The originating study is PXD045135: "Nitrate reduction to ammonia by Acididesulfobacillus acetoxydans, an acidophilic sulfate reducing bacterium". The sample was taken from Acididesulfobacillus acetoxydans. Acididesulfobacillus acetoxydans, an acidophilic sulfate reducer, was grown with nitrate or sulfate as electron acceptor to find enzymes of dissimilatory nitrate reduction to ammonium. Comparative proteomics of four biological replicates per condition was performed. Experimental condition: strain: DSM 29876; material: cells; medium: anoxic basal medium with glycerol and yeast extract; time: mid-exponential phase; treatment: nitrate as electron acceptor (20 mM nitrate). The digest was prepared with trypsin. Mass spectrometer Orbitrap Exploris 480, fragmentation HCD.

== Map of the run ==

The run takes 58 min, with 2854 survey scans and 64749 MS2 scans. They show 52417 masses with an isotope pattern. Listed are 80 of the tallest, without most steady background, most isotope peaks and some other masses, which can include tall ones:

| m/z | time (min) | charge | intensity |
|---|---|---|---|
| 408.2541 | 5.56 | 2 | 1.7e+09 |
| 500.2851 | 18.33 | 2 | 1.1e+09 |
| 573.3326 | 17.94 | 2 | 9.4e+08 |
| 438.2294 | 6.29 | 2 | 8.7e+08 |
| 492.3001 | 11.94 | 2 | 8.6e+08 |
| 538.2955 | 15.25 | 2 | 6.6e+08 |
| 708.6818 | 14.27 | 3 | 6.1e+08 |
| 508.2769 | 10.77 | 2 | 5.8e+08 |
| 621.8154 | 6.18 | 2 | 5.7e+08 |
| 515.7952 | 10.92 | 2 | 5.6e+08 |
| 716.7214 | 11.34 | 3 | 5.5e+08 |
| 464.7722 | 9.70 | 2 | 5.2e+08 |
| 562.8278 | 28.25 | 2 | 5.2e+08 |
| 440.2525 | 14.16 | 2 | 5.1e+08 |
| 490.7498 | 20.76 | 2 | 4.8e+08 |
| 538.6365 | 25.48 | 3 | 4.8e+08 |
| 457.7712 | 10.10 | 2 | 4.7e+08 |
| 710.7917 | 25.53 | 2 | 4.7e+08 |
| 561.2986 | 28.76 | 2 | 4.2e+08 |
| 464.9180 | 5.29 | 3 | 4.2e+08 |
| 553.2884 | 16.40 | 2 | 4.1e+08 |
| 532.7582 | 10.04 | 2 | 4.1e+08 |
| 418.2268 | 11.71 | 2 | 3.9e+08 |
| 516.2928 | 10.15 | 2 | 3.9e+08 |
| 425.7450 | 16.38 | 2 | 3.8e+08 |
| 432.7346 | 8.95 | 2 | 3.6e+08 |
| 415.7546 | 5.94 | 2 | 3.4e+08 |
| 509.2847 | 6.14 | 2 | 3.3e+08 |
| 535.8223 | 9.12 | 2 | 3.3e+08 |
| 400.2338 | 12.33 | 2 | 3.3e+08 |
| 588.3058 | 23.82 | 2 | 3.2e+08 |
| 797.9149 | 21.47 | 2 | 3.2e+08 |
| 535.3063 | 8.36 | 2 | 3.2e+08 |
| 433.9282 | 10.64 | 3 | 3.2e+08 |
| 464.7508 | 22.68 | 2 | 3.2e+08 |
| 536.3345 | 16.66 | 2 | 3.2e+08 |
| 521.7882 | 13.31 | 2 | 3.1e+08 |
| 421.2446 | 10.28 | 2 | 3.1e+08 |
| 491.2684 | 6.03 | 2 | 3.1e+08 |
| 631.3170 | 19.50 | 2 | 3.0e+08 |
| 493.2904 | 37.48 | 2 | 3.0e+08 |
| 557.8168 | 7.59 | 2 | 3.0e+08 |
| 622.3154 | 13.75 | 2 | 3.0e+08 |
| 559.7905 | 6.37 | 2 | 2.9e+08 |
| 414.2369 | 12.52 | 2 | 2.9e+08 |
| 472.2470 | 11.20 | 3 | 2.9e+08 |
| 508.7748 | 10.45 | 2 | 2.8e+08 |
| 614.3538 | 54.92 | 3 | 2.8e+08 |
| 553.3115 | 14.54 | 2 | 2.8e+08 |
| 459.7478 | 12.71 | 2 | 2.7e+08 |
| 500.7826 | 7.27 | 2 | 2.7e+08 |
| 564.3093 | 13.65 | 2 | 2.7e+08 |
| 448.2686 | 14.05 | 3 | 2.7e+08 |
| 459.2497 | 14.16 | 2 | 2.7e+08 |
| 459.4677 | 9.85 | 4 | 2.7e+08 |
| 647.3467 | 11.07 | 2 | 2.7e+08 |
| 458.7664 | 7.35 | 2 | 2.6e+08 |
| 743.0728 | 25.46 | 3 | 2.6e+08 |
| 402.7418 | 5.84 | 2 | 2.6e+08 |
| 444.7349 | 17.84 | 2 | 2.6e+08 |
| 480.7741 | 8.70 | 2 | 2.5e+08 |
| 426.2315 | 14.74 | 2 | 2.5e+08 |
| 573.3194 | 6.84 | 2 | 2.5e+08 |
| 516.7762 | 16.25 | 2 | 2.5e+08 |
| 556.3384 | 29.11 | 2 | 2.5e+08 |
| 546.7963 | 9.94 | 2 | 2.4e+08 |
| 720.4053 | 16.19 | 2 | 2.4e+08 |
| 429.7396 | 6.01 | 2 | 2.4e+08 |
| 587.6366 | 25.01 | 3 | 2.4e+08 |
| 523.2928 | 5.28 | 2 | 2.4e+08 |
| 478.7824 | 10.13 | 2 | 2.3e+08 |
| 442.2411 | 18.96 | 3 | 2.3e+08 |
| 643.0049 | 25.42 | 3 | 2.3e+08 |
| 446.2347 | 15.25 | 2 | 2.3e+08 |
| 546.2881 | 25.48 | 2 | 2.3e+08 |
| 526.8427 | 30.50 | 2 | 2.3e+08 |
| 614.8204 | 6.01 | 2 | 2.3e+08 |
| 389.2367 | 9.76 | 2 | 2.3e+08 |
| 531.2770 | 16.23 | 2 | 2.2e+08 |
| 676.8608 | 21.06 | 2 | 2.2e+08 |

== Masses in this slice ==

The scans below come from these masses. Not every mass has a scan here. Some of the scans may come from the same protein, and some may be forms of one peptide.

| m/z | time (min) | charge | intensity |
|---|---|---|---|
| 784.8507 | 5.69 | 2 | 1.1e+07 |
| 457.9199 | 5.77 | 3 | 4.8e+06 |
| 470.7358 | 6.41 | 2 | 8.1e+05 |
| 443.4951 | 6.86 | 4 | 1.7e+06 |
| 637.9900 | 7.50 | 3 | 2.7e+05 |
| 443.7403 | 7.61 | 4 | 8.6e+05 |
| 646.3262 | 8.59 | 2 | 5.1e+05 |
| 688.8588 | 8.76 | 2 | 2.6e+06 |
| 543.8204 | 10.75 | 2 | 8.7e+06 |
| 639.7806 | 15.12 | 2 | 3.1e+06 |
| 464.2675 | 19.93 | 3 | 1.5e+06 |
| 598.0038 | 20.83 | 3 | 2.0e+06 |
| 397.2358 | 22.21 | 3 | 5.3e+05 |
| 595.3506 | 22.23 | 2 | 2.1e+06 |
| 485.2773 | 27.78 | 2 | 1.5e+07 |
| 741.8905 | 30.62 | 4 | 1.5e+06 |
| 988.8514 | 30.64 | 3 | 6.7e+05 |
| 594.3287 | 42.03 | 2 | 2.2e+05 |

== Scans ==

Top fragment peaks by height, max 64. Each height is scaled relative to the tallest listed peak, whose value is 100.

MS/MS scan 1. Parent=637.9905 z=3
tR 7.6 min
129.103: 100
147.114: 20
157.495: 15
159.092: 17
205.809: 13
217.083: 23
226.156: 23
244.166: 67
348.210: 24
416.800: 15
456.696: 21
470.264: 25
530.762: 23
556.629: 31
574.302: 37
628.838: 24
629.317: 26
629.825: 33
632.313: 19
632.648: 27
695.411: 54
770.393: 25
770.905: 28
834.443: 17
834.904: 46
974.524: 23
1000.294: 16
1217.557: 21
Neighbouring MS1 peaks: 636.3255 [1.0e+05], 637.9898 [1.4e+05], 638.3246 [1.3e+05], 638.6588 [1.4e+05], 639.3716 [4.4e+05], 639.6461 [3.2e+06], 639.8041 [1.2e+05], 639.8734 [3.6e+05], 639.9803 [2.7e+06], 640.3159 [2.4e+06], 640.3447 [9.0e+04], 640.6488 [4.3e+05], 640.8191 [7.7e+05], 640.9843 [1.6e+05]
Assignments: y1-H2O 129.103, y2 244.166, y6 695.411, b14^2 834.904, y14^3 556.629, prec-NH3^3 isotope 632.648, y13^2 770.393, y4 470.264, y6^2 348.210, a2 217.083, y2-H2O 226.156, b10 1217.557, y1 147.114, prec-NH3^3 632.313, W immonium 159.092, y14^2 834.443
Best hit: DEKGKDQTWEPKPEPK (highly likely)
From: CRISPR-associated protein Csh2 (DEACI_0126, A0A8S0XCT7)

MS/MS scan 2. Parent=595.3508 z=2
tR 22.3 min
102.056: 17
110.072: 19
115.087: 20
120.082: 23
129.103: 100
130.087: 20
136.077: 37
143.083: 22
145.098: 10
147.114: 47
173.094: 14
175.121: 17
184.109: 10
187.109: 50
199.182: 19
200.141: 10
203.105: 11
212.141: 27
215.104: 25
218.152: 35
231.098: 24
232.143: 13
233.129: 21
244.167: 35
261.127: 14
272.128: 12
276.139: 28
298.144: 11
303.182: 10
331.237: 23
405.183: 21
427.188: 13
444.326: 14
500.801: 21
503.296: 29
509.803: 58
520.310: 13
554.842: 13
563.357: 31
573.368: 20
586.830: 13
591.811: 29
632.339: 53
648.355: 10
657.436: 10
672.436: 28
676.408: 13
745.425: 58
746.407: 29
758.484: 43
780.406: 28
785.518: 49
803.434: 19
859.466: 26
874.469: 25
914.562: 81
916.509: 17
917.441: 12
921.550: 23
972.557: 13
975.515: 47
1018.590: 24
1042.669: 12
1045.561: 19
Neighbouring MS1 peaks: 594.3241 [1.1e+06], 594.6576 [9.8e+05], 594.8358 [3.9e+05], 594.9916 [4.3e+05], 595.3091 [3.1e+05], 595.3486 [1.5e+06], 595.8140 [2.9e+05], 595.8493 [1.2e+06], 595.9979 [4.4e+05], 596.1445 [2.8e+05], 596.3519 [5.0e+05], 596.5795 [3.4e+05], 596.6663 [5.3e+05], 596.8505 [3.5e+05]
Assignments: y1-H2O 129.103, y8 914.562, y7 785.518, y1 147.114, y2 218.152, y6 672.436, b2 276.139, b2-CH4SO 212.141, b7 859.466, y3 331.237, b3 405.183, y5 573.368, y1-NH3 130.087, E immonium 102.056, y4 444.326, b8 972.557, prec-NH3^2 586.830, y9 1042.669, y2-H2O 200.141
Best hit: M(ox)KELVELLAK (almost certain)
From: RNA-binding protein KhpA (khpA, A0A8S0WQL9)
Apparently also in the isolation window: DVTELETVAGR [z=2] - y1 175.121, b2 215.104, y2 232.143, y3 303.182, y5 503.296, y6 632.339, y7 745.425, y8 874.469, y9 975.515

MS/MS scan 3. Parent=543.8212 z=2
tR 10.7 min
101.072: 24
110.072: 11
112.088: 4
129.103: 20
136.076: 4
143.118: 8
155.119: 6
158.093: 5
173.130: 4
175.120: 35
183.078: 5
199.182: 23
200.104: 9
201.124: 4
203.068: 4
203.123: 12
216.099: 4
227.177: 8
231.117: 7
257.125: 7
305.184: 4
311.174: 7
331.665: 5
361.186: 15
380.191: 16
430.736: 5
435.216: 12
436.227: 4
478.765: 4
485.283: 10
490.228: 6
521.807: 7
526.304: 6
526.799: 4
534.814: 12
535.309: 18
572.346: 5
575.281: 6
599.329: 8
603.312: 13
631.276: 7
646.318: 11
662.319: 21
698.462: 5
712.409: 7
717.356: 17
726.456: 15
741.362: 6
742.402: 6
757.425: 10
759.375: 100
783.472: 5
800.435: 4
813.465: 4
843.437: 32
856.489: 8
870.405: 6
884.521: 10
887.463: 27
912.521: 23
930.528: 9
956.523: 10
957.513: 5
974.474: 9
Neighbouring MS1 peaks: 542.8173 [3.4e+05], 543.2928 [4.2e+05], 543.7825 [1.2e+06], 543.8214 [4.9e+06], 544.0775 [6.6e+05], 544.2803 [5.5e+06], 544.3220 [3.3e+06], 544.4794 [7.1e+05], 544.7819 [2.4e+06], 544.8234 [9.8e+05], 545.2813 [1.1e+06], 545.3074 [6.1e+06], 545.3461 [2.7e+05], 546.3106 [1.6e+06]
Assignments: y1 175.120, y7-NH3 843.437, a2 199.182, b8 912.521, prec-NH3^2 535.309, b6 726.456, y3 361.186, y5 603.312, prec-H2O^2 534.814, y8-NH3 956.523, a8 884.521, b2 227.177, y4 490.228, y7^2 430.736, b7 783.472, y1-NH3 158.093, a6 698.462, R-NH3 immonium 112.088, y8-NH3^2 478.765
Best hit: LLTRIEGER (almost certain)
From: CRISPR-associated protein Csh2 (DEACI_0126, A0A8S0XCT7)
Apparently also in the isolation window: AQGLAAAEAER [z=2] - b2 200.104, b3 257.125, y5 575.281, y6 646.318, y7 717.356, y9 887.463

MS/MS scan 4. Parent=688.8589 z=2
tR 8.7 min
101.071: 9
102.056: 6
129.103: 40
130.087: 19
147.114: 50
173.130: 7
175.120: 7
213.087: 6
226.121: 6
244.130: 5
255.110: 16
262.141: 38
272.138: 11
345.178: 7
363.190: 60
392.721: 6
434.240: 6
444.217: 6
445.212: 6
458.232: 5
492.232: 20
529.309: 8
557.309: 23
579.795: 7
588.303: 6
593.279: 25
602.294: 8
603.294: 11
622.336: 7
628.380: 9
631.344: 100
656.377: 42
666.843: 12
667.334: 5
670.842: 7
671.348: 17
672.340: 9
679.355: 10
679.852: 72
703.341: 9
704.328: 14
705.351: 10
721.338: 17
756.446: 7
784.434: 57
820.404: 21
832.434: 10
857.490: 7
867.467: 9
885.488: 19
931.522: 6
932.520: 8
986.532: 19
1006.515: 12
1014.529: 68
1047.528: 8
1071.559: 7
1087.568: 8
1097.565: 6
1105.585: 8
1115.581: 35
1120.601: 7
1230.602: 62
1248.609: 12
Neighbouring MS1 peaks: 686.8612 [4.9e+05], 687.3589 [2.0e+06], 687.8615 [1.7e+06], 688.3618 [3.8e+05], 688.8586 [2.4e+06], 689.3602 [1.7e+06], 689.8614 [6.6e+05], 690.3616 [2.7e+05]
Assignments: y11^2 631.344, prec-H2O^2 679.852, b9 1014.529, b11 1230.602, y3 363.190, b7 784.434, y1 147.114, b6 656.377, y1-H2O 129.103, y2 262.141, b10 1115.581, y5 593.279, b5 557.309, y7 820.404, y4 492.232, a9 986.532, y1-NH3 130.087, b8 885.488, y6 721.338, b2-NH3 255.110, y9 1006.515, b2 272.138, b8-H2O 867.467, Q immonium 101.071, y6-H2O 703.341, a6 628.380, y10-H2O 1087.568, y10 1105.585, a5 529.309, a7 756.446, y3-H2O 345.178, y11-H2O^2 622.336, a8 857.490, b8-H2O^2 434.240, E immonium 102.056, b7^2 392.721, b10-H2O 1097.565, y2-H2O 244.130, b4 458.232
Best hit: DRVSVVQTETDK (almost certain)
From: RNA-binding protein KhpA (khpA, A0A8S0WQL9)

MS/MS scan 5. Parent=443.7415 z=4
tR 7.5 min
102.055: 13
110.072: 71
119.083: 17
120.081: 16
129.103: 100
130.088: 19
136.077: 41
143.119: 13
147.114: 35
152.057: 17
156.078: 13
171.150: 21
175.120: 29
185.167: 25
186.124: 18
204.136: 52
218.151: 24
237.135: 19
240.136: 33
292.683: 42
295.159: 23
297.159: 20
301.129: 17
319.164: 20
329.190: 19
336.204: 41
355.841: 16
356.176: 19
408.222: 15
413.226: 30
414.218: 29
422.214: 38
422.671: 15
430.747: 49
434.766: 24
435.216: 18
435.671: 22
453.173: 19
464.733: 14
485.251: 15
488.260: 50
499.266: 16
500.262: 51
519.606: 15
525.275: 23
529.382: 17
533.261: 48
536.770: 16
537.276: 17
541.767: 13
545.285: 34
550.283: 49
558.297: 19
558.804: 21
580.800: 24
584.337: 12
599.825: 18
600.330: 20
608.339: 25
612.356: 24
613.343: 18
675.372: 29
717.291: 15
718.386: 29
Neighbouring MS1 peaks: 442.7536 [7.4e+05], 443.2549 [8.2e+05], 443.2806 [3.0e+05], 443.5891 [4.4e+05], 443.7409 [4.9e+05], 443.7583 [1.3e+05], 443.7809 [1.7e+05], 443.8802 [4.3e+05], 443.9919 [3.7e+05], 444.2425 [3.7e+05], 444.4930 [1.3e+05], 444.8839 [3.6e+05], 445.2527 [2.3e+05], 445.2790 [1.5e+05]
Assignments: y1-H2O 129.103, H immonium 110.072, y2 204.136, y9^2 488.260, y8^2 430.747, b3 336.204, Y immonium 136.077, y1 147.114, y10^2 545.285, y6 675.372, HYL internal 414.218, b13-H2O^2 718.386, y11^2 580.800, b5 612.356, y14^3 525.275, a2 171.150, y3 319.164, y1-NH3 130.088, y6-H2O^2 329.190, y15^3 558.297, y2-H2O 186.124, y10-NH3^2 isotope 537.276, b4 499.266, y10-NH3^2 536.770, b9^2 485.251, E immonium 102.055
Best hit: VVHYLANN(deam)GKEKVDGK (almost certain)
From: CRISPR-associated protein Csh2 (DEACI_0126, A0A8S0XCT7)

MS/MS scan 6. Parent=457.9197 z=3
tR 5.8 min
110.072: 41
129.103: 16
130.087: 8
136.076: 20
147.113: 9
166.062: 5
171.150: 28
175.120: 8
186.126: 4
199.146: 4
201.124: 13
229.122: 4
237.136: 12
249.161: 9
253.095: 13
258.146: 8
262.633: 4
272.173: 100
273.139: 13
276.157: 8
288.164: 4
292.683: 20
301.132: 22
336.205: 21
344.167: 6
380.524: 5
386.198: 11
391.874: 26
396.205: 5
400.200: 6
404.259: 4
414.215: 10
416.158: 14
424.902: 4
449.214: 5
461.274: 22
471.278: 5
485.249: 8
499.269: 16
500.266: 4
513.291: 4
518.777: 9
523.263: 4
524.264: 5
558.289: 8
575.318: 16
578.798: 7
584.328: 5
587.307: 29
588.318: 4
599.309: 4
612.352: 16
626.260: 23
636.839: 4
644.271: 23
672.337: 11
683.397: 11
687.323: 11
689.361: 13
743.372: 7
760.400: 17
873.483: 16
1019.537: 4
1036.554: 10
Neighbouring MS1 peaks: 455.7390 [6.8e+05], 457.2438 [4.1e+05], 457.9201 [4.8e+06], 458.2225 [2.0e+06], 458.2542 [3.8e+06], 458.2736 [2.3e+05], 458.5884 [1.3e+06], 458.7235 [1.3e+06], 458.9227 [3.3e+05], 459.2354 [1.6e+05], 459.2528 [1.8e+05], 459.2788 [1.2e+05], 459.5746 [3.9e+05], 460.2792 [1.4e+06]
Against scan 5, the neutral mass is about 400.20 Da lighter. The peaks in common include scan 5's b3, b4, b5 and y1. Shifted by that mass, divided by the ion's charge: that scan's y9^2 to 288.164 (y5^2 here), y14^3 to 391.874 (y10^3 here).
Assignments: H immonium 110.072, y10^2 587.307, a2 171.150, y10^3 391.874, y4 461.274, HY internal 301.132, b3 336.205, Y immonium 136.076, y7 760.400, y5 575.318, y8 873.483, y1-H2O 129.103, b5 612.352, b4 499.269, y6 689.361, HY-CO internal 273.139, VH internal 237.136, y6-NH3 672.337, b6 683.397, HYL internal 414.215, y9 1036.554, y1 147.113, y9^2 518.777, y2-H2O 258.146, y2 276.157, y1-NH3 130.087, y5-NH3 558.289, y10-NH3^2 578.798, y7-NH3 743.372, VHY internal 400.200, y11^2 636.839, y5^2 288.164, b2 199.146, GK internal 186.126
Best hit: VVHYLANNGKEK (almost certain)
From: CRISPR-associated protein Csh2 (DEACI_0126, A0A8S0XCT7)

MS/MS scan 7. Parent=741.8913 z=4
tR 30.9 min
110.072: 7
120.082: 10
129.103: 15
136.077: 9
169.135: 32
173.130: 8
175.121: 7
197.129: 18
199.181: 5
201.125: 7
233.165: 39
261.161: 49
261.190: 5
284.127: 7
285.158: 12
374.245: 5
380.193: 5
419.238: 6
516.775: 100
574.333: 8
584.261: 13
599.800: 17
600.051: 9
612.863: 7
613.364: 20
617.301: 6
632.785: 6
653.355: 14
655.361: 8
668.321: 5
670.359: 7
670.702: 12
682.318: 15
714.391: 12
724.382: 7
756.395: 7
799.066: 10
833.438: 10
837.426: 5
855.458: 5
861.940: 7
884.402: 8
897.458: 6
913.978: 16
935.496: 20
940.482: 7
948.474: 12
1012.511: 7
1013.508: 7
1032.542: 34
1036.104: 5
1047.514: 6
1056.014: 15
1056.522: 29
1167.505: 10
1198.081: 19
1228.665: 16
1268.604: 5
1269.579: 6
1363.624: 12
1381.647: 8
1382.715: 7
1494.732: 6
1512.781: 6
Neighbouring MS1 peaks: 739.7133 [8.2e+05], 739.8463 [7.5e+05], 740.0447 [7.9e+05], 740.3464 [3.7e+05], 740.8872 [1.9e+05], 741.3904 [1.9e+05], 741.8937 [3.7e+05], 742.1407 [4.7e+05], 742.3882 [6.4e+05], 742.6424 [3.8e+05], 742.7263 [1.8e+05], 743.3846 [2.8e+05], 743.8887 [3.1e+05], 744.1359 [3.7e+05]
Assignments: y9^2 516.775, b2 261.161, a2 233.165, y9 1032.542, PV-CO internal 169.135, y8 935.496, y22^2 1198.081, PV internal 197.129, y11 1228.665, y5 653.355, F immonium 120.082, y22^3 799.066, y1 175.121, y14^2 756.395, H immonium 110.072, PAD internal 284.127, y3 419.238, b3 374.245, PPGQ internal 380.193
Best hit: FIIPVPNGFTETHPADPVPPGQPHPFR (highly likely)
From: Chromosomal replication initiator protein DnaA (dnaA, A0A8S0WE37)

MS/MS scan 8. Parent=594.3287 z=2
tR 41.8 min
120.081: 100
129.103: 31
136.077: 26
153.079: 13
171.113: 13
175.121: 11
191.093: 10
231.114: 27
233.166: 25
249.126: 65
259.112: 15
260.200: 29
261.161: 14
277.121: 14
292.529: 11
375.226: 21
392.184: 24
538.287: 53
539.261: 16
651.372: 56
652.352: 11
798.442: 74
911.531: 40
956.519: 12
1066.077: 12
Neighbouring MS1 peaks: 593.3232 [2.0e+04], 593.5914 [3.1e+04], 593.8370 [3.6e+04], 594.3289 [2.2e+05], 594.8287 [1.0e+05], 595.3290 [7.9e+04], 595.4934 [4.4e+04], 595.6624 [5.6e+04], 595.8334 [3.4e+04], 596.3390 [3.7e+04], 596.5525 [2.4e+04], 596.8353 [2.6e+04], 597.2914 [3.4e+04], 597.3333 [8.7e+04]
Assignments: F immonium 120.081, y6 798.442, a2 249.126, y5 651.372, y4 538.287, y7 911.531, y1-H2O 129.103, y2 260.200, Y immonium 136.077, FL-CO internal 233.166, LYD internal 392.184, y3 375.226, b2-H2O 259.112, b2 277.121, FL internal 261.161
Best hit: EFLFLYDIK (highly likely)
From: CRISPR-associated protein Csh2 (DEACI_0126, A0A8S0XCT7)

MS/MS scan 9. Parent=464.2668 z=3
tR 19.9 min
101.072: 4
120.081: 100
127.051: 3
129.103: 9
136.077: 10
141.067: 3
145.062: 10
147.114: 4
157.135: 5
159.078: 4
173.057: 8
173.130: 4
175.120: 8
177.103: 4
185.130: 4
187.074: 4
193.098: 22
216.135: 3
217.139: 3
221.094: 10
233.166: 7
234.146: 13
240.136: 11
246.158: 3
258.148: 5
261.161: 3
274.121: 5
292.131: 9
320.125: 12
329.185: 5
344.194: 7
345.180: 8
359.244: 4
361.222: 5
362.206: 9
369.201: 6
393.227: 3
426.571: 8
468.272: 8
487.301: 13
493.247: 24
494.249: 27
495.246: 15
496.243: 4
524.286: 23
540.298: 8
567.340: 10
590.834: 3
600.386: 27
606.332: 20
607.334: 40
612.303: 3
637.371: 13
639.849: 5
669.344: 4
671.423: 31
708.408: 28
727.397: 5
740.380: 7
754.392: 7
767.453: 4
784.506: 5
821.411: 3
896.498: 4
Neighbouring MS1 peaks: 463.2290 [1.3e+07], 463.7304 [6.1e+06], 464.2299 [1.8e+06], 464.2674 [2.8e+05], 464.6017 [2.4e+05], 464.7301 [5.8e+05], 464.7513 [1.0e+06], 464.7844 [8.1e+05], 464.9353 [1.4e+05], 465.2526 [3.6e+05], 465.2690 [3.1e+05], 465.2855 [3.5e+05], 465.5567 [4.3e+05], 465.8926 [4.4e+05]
Assignments: b7-H2O 606.332, y5 567.340, y4 468.272, y1 175.120, y13^3 426.571, y3 369.201, y7 767.453, y8 896.498, y12^2 590.834
Best hit: LPGGGIETVVVHGR (highly likely)
From: Regulatory protein DeoR (DEACI_0890, A0A8S0W215)
Apparently also in the isolation window: GSLALQIAR [z=2] - b2 145.062, y2 246.158, b3 258.148, b4 329.185, y3 359.244, y4 487.301, y5 600.386, y6 671.423, y7 784.506

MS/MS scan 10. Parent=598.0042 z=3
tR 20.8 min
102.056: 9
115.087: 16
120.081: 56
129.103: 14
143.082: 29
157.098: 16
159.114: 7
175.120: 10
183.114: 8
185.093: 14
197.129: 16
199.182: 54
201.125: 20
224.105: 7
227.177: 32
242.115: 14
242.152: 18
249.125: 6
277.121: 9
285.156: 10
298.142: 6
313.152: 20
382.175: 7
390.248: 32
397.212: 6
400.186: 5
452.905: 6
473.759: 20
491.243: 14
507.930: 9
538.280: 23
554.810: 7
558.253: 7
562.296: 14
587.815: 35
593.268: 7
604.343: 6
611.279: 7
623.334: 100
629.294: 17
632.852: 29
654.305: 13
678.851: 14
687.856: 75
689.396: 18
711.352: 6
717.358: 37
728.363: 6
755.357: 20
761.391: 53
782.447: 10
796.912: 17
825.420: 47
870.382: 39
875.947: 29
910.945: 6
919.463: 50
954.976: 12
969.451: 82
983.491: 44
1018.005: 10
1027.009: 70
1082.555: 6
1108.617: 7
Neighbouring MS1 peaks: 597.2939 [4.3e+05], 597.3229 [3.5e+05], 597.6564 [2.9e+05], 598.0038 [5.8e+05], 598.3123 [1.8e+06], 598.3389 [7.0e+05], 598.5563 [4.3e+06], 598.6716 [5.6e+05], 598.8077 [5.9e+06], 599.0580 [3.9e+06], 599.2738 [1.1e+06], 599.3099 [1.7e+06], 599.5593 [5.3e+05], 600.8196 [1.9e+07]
Assignments: y12^2 632.852, a2 201.125, y13^2 689.396, y1-H2O 129.103, y15^2 782.447, a1 102.056, y10 1108.617, y10^2 554.810, b4-H2O 397.212, y11^2 604.343, b3-H2O 298.142
Best hit: EVSVIGVADAYKGEKVK (highly likely)
From: AMP-dependent synthetase/ligase (DEACI_1854, A0A8S0WXY8)
Apparently also in the isolation window: IIVDTYGGMAR [z=2] - y1 175.120, b2 227.177, y5 491.243, y6 654.305, y7 755.357, y8 870.382, y9 969.451

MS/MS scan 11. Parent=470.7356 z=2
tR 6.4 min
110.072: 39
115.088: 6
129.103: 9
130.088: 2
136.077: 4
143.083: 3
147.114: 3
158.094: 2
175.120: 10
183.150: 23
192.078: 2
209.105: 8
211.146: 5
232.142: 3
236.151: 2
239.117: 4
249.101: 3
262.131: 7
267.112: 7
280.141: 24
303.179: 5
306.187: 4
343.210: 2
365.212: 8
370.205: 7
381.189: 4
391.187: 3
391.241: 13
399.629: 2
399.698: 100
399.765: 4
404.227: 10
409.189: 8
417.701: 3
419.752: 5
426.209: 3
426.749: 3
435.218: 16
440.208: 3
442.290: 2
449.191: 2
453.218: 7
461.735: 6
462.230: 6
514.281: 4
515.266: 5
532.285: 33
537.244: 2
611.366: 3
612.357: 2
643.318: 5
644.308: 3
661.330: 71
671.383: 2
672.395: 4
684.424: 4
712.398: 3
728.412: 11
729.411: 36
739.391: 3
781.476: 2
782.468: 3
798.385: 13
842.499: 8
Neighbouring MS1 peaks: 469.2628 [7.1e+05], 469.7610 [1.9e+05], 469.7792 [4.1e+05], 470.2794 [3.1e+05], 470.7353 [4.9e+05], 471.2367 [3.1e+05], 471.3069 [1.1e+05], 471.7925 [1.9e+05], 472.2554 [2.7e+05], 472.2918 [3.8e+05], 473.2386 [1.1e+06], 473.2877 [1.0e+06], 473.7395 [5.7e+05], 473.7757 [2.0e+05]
Assignments: y7^2 399.698, y6 661.330, H immonium 110.072, y5 532.285, b3 280.141, y8^2 435.218, y7 798.385, y4 404.227, y1 175.120, b4 409.189, AH internal 209.105, HE internal 267.112, b3-H2O 262.131, a2 115.088, prec-H2O^2 461.735, y3 303.179, y6-H2O 643.318, y5-NH3 515.266, y5-H2O 514.281, HE-CO internal 239.117, a4 381.189, y6-NH3 644.308, y7-NH3^2 391.187, HE-H2O internal 249.101, y8-H2O^2 426.209, b2 143.083, y2 232.142, y1-NH3 158.094, b5 537.244
Best hit: AAHEQTAGR (almost certain)
From: Regulatory protein DeoR (DEACI_0890, A0A8S0W215)

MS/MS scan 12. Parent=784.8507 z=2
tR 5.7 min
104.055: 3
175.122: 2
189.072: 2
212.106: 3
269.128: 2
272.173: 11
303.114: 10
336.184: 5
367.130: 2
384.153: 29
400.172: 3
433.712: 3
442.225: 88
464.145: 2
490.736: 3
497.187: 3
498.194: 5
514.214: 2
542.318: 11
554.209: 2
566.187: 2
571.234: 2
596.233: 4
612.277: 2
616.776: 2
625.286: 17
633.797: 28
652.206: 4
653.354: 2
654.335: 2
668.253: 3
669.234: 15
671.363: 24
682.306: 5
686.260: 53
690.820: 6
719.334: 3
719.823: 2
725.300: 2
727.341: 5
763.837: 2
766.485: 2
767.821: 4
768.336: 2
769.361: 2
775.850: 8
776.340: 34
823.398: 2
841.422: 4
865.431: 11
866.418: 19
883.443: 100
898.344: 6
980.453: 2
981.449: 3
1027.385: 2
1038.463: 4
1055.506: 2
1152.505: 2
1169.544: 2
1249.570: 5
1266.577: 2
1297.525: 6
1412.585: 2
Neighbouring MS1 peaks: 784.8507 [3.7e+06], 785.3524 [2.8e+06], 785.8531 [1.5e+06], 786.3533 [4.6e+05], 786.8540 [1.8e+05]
Assignments: y7 883.443, y7^2 442.225, b7 686.260, prec-NH3^2 776.340, PNGD internal 384.153, y11^2 633.797, y5 671.363, y7-NH3 866.418, y11-NH3^2 625.286, b7-NH3 669.234, y2 272.173, y7-H2O 865.431, y4 542.318, b3 303.114, prec-H2O^2 775.850, y12^2 690.820, b12 1297.525, b9 898.344, y11-NH3 1249.570, y12-NH3^2 682.306, PNGDPD internal 596.233, y9-NH3 1038.463, M immonium 104.055, NP internal 212.106, y13^2 719.334, y8-H2O^2 490.736, y7-NH3^2 433.712, b4 400.172, b7-H2O 668.253, b5-NH3 497.187, y8-NH3 981.449, y5-NH3 654.335, y10-NH3 1152.505, b5 514.214, b10 1027.385, y5-H2O 653.354, y1 175.122, b6-NH3 554.209, y8-H2O 980.453, b2 189.072, b6 571.234, y6-NH3 769.361, y11 1266.577, y10 1169.544, PDENR internal 612.277, y9 1055.506, GNP internal 269.128
Best hit: MGNPNGDPDENRPR (almost certain)
From: CRISPR-associated protein Csh2 (DEACI_0126, A0A8S0XCT7)

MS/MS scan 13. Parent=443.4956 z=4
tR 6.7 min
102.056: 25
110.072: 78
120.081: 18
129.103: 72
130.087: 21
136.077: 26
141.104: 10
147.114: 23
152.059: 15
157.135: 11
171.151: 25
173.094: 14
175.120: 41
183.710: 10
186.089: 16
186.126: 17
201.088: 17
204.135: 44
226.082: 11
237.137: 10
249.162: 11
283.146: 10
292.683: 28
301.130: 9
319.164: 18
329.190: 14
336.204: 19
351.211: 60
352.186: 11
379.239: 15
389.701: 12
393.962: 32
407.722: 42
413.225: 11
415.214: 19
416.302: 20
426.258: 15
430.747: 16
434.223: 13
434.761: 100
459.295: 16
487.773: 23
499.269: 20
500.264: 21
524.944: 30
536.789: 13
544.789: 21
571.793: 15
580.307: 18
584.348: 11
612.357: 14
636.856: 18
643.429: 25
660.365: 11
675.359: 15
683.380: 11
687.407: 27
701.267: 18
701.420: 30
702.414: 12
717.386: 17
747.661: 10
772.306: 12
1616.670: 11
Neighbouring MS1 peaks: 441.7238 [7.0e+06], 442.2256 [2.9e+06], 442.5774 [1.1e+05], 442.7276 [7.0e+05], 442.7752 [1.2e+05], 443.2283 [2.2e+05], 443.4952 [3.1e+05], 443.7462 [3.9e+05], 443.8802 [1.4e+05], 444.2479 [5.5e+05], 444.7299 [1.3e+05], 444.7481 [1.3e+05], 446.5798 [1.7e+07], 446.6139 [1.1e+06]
Against scan 5, the neutral mass is about 0.98 Da lighter. Shared peaks include that scan's b3, b4, b5, y1, y2, y3, y6 and y8^2. Moved by the same mass, divided by the ion's charge: scan 5's y9^2 to 487.773, y10^2 to 544.789, y11^2 to 580.307, y14^3 to 524.944.
Assignments: H immonium 110.072, y1-H2O 129.103, y2 204.135, y14^4 393.962, y14^3 524.944, Y immonium 136.077, a2 171.151, E immonium 102.056, y1 147.114, y9^2 487.773, y1-NH3 130.087, y10^2 544.789, b4 499.269, b3 336.204, y3 319.164, y12^2 636.856, y11^2 580.307, y2-H2O 186.126, y8^2 430.747, y6 675.359, y11-NH3^2 571.793, b5 612.357, b6 683.380
Best hit: VVHYLANNGKEKVDGK (almost certain)
From: CRISPR-associated protein Csh2 (DEACI_0126, A0A8S0XCT7)

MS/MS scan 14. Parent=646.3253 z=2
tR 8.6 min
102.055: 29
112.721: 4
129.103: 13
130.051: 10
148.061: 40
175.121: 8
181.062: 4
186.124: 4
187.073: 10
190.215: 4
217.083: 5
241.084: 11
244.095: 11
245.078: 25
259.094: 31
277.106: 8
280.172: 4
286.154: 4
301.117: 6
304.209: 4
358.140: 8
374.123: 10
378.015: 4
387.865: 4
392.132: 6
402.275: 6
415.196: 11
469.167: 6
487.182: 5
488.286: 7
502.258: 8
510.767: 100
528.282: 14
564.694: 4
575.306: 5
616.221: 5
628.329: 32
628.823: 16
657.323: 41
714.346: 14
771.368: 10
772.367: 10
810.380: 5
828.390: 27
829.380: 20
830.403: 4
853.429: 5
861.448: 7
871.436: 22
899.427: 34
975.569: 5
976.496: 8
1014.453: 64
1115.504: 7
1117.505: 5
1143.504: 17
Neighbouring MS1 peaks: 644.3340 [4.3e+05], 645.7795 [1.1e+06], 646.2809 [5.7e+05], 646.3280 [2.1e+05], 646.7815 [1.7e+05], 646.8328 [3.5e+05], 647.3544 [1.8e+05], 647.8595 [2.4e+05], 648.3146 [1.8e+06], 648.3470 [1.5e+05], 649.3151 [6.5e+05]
Assignments: none
Best hit: no reliable match
Seems to contain ions of: REELEGGGADEE [z=2] - y1 148.061, y2 277.106, b2 286.154, y3 392.132, b3 415.196, b4 528.282, b5 657.323, b6 714.346, b7 771.368, b8 828.390, b9 899.427, b10 1014.453

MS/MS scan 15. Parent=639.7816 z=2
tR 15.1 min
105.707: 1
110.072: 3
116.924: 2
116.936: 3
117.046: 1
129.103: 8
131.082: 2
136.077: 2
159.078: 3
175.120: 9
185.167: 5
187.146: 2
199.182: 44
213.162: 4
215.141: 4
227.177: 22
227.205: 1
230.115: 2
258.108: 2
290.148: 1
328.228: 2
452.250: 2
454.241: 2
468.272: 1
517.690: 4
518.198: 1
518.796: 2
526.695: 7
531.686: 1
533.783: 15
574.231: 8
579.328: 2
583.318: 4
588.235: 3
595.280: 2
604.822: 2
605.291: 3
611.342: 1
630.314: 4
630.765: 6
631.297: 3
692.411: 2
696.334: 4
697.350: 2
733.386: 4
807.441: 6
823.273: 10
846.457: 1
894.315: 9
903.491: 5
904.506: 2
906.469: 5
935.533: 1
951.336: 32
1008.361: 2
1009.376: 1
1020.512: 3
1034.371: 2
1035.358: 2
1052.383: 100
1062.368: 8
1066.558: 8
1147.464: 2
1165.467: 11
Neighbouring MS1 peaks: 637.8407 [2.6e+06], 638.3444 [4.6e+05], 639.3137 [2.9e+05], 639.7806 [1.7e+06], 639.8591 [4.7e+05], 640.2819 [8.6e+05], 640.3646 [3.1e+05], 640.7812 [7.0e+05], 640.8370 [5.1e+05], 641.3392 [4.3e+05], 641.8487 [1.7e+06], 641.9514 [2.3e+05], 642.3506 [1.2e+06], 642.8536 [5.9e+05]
Assignments: none
Best hit: no confident match

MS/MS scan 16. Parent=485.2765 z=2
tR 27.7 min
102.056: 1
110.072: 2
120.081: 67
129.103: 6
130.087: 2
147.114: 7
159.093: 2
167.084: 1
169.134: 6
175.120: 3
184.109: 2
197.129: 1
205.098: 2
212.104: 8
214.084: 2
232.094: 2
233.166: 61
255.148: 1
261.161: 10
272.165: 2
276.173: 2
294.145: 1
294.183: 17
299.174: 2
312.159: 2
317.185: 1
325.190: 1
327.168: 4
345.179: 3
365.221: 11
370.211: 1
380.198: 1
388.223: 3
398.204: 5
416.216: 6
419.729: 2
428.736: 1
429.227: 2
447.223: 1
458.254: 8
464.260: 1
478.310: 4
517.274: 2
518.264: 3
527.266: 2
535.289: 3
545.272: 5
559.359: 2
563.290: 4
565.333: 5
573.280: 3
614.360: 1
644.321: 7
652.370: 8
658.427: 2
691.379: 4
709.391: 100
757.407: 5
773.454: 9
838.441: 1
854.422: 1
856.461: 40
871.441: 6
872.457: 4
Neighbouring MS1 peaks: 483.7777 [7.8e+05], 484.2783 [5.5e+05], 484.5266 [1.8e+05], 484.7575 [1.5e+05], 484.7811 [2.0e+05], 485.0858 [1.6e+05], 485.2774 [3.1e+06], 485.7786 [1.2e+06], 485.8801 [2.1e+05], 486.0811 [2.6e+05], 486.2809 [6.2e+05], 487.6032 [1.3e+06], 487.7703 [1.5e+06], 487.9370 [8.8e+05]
Assignments: y7 709.391, F immonium 120.081, a2 233.166, y8 856.461, y2 294.183, y3 365.221, b2 261.161, y6 652.370, y1 147.114, y1-H2O 129.103, y5 565.333, y7-H2O 691.379, y4 478.310, GSSL internal 345.179, y1-NH3 130.087, FG internal 205.098, SLA internal 272.165, y2-H2O 276.173, GSS internal 232.094, y8-H2O^2 419.729, GSS-H2O internal 214.084, y8^2 428.736
Best hit: LFGSSLAFK (almost certain)
From: CRISPR-associated protein Csh2 (DEACI_0126, A0A8S0XCT7)

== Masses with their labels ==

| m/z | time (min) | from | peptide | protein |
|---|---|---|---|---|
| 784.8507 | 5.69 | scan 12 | MGNPNGDPDENRPR | CRISPR-associated protein Csh2 (A0A8S0XCT7) |
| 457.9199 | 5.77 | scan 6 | VVHYLANNGKEK | CRISPR-associated protein Csh2 (A0A8S0XCT7) |
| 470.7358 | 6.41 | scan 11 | AAHEQTAGR | Regulatory protein DeoR (A0A8S0W215) |
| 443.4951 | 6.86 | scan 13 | VVHYLANNGKEKVDGK | CRISPR-associated protein Csh2 (A0A8S0XCT7) |
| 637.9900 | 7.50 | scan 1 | DEKGKDQTWEPKPEPK | CRISPR-associated protein Csh2 (A0A8S0XCT7) |
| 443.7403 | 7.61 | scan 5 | VVHYLANN(deam)GKEKVDGK | CRISPR-associated protein Csh2 (A0A8S0XCT7) |
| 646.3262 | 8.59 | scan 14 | unknown | - |
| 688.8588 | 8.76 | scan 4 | DRVSVVQTETDK | khpA |
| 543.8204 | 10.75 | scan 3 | LLTRIEGER | CRISPR-associated protein Csh2 (A0A8S0XCT7) |
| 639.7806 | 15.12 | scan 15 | unknown | - |
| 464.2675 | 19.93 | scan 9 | LPGGGIETVVVHGR | Regulatory protein DeoR (A0A8S0W215) |
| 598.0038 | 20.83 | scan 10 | EVSVIGVADAYKGEKVK | AMP-dependent synthetase/ligase (A0A8S0WXY8) |
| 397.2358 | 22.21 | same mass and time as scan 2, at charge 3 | M(ox)KELVELLAK | khpA |
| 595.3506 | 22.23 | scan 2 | M(ox)KELVELLAK | khpA |
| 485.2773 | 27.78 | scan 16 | LFGSSLAFK | CRISPR-associated protein Csh2 (A0A8S0XCT7) |
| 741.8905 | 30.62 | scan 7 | FIIPVPNGFTETHPADPVPPGQPHPFR | dnaA |
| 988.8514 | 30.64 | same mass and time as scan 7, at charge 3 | FIIPVPNGFTETHPADPVPPGQPHPFR | dnaA |
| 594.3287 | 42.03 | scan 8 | EFLFLYDIK | CRISPR-associated protein Csh2 (A0A8S0XCT7) |

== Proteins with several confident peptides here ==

- Scans 1, 3, 5, 6, 8, 12, 13 and 16: 7 peptides of CRISPR-associated protein Csh2 (DEACI_0126, A0A8S0XCT7). These scans cover residues 13-35, 80-95, 110-118, 124-139 and 284-292 of its 328 residues.
- Scans 2 and 4: 2 peptides of RNA-binding protein KhpA (khpA, A0A8S0WQL9). These scans cover residues 1-10 and 17-28 of its 76 residues.
- Scans 9 and 11: 2 peptides of Regulatory protein DeoR (DEACI_0890, A0A8S0W215). These scans cover residues 87-95 and 184-197 of its 391 residues.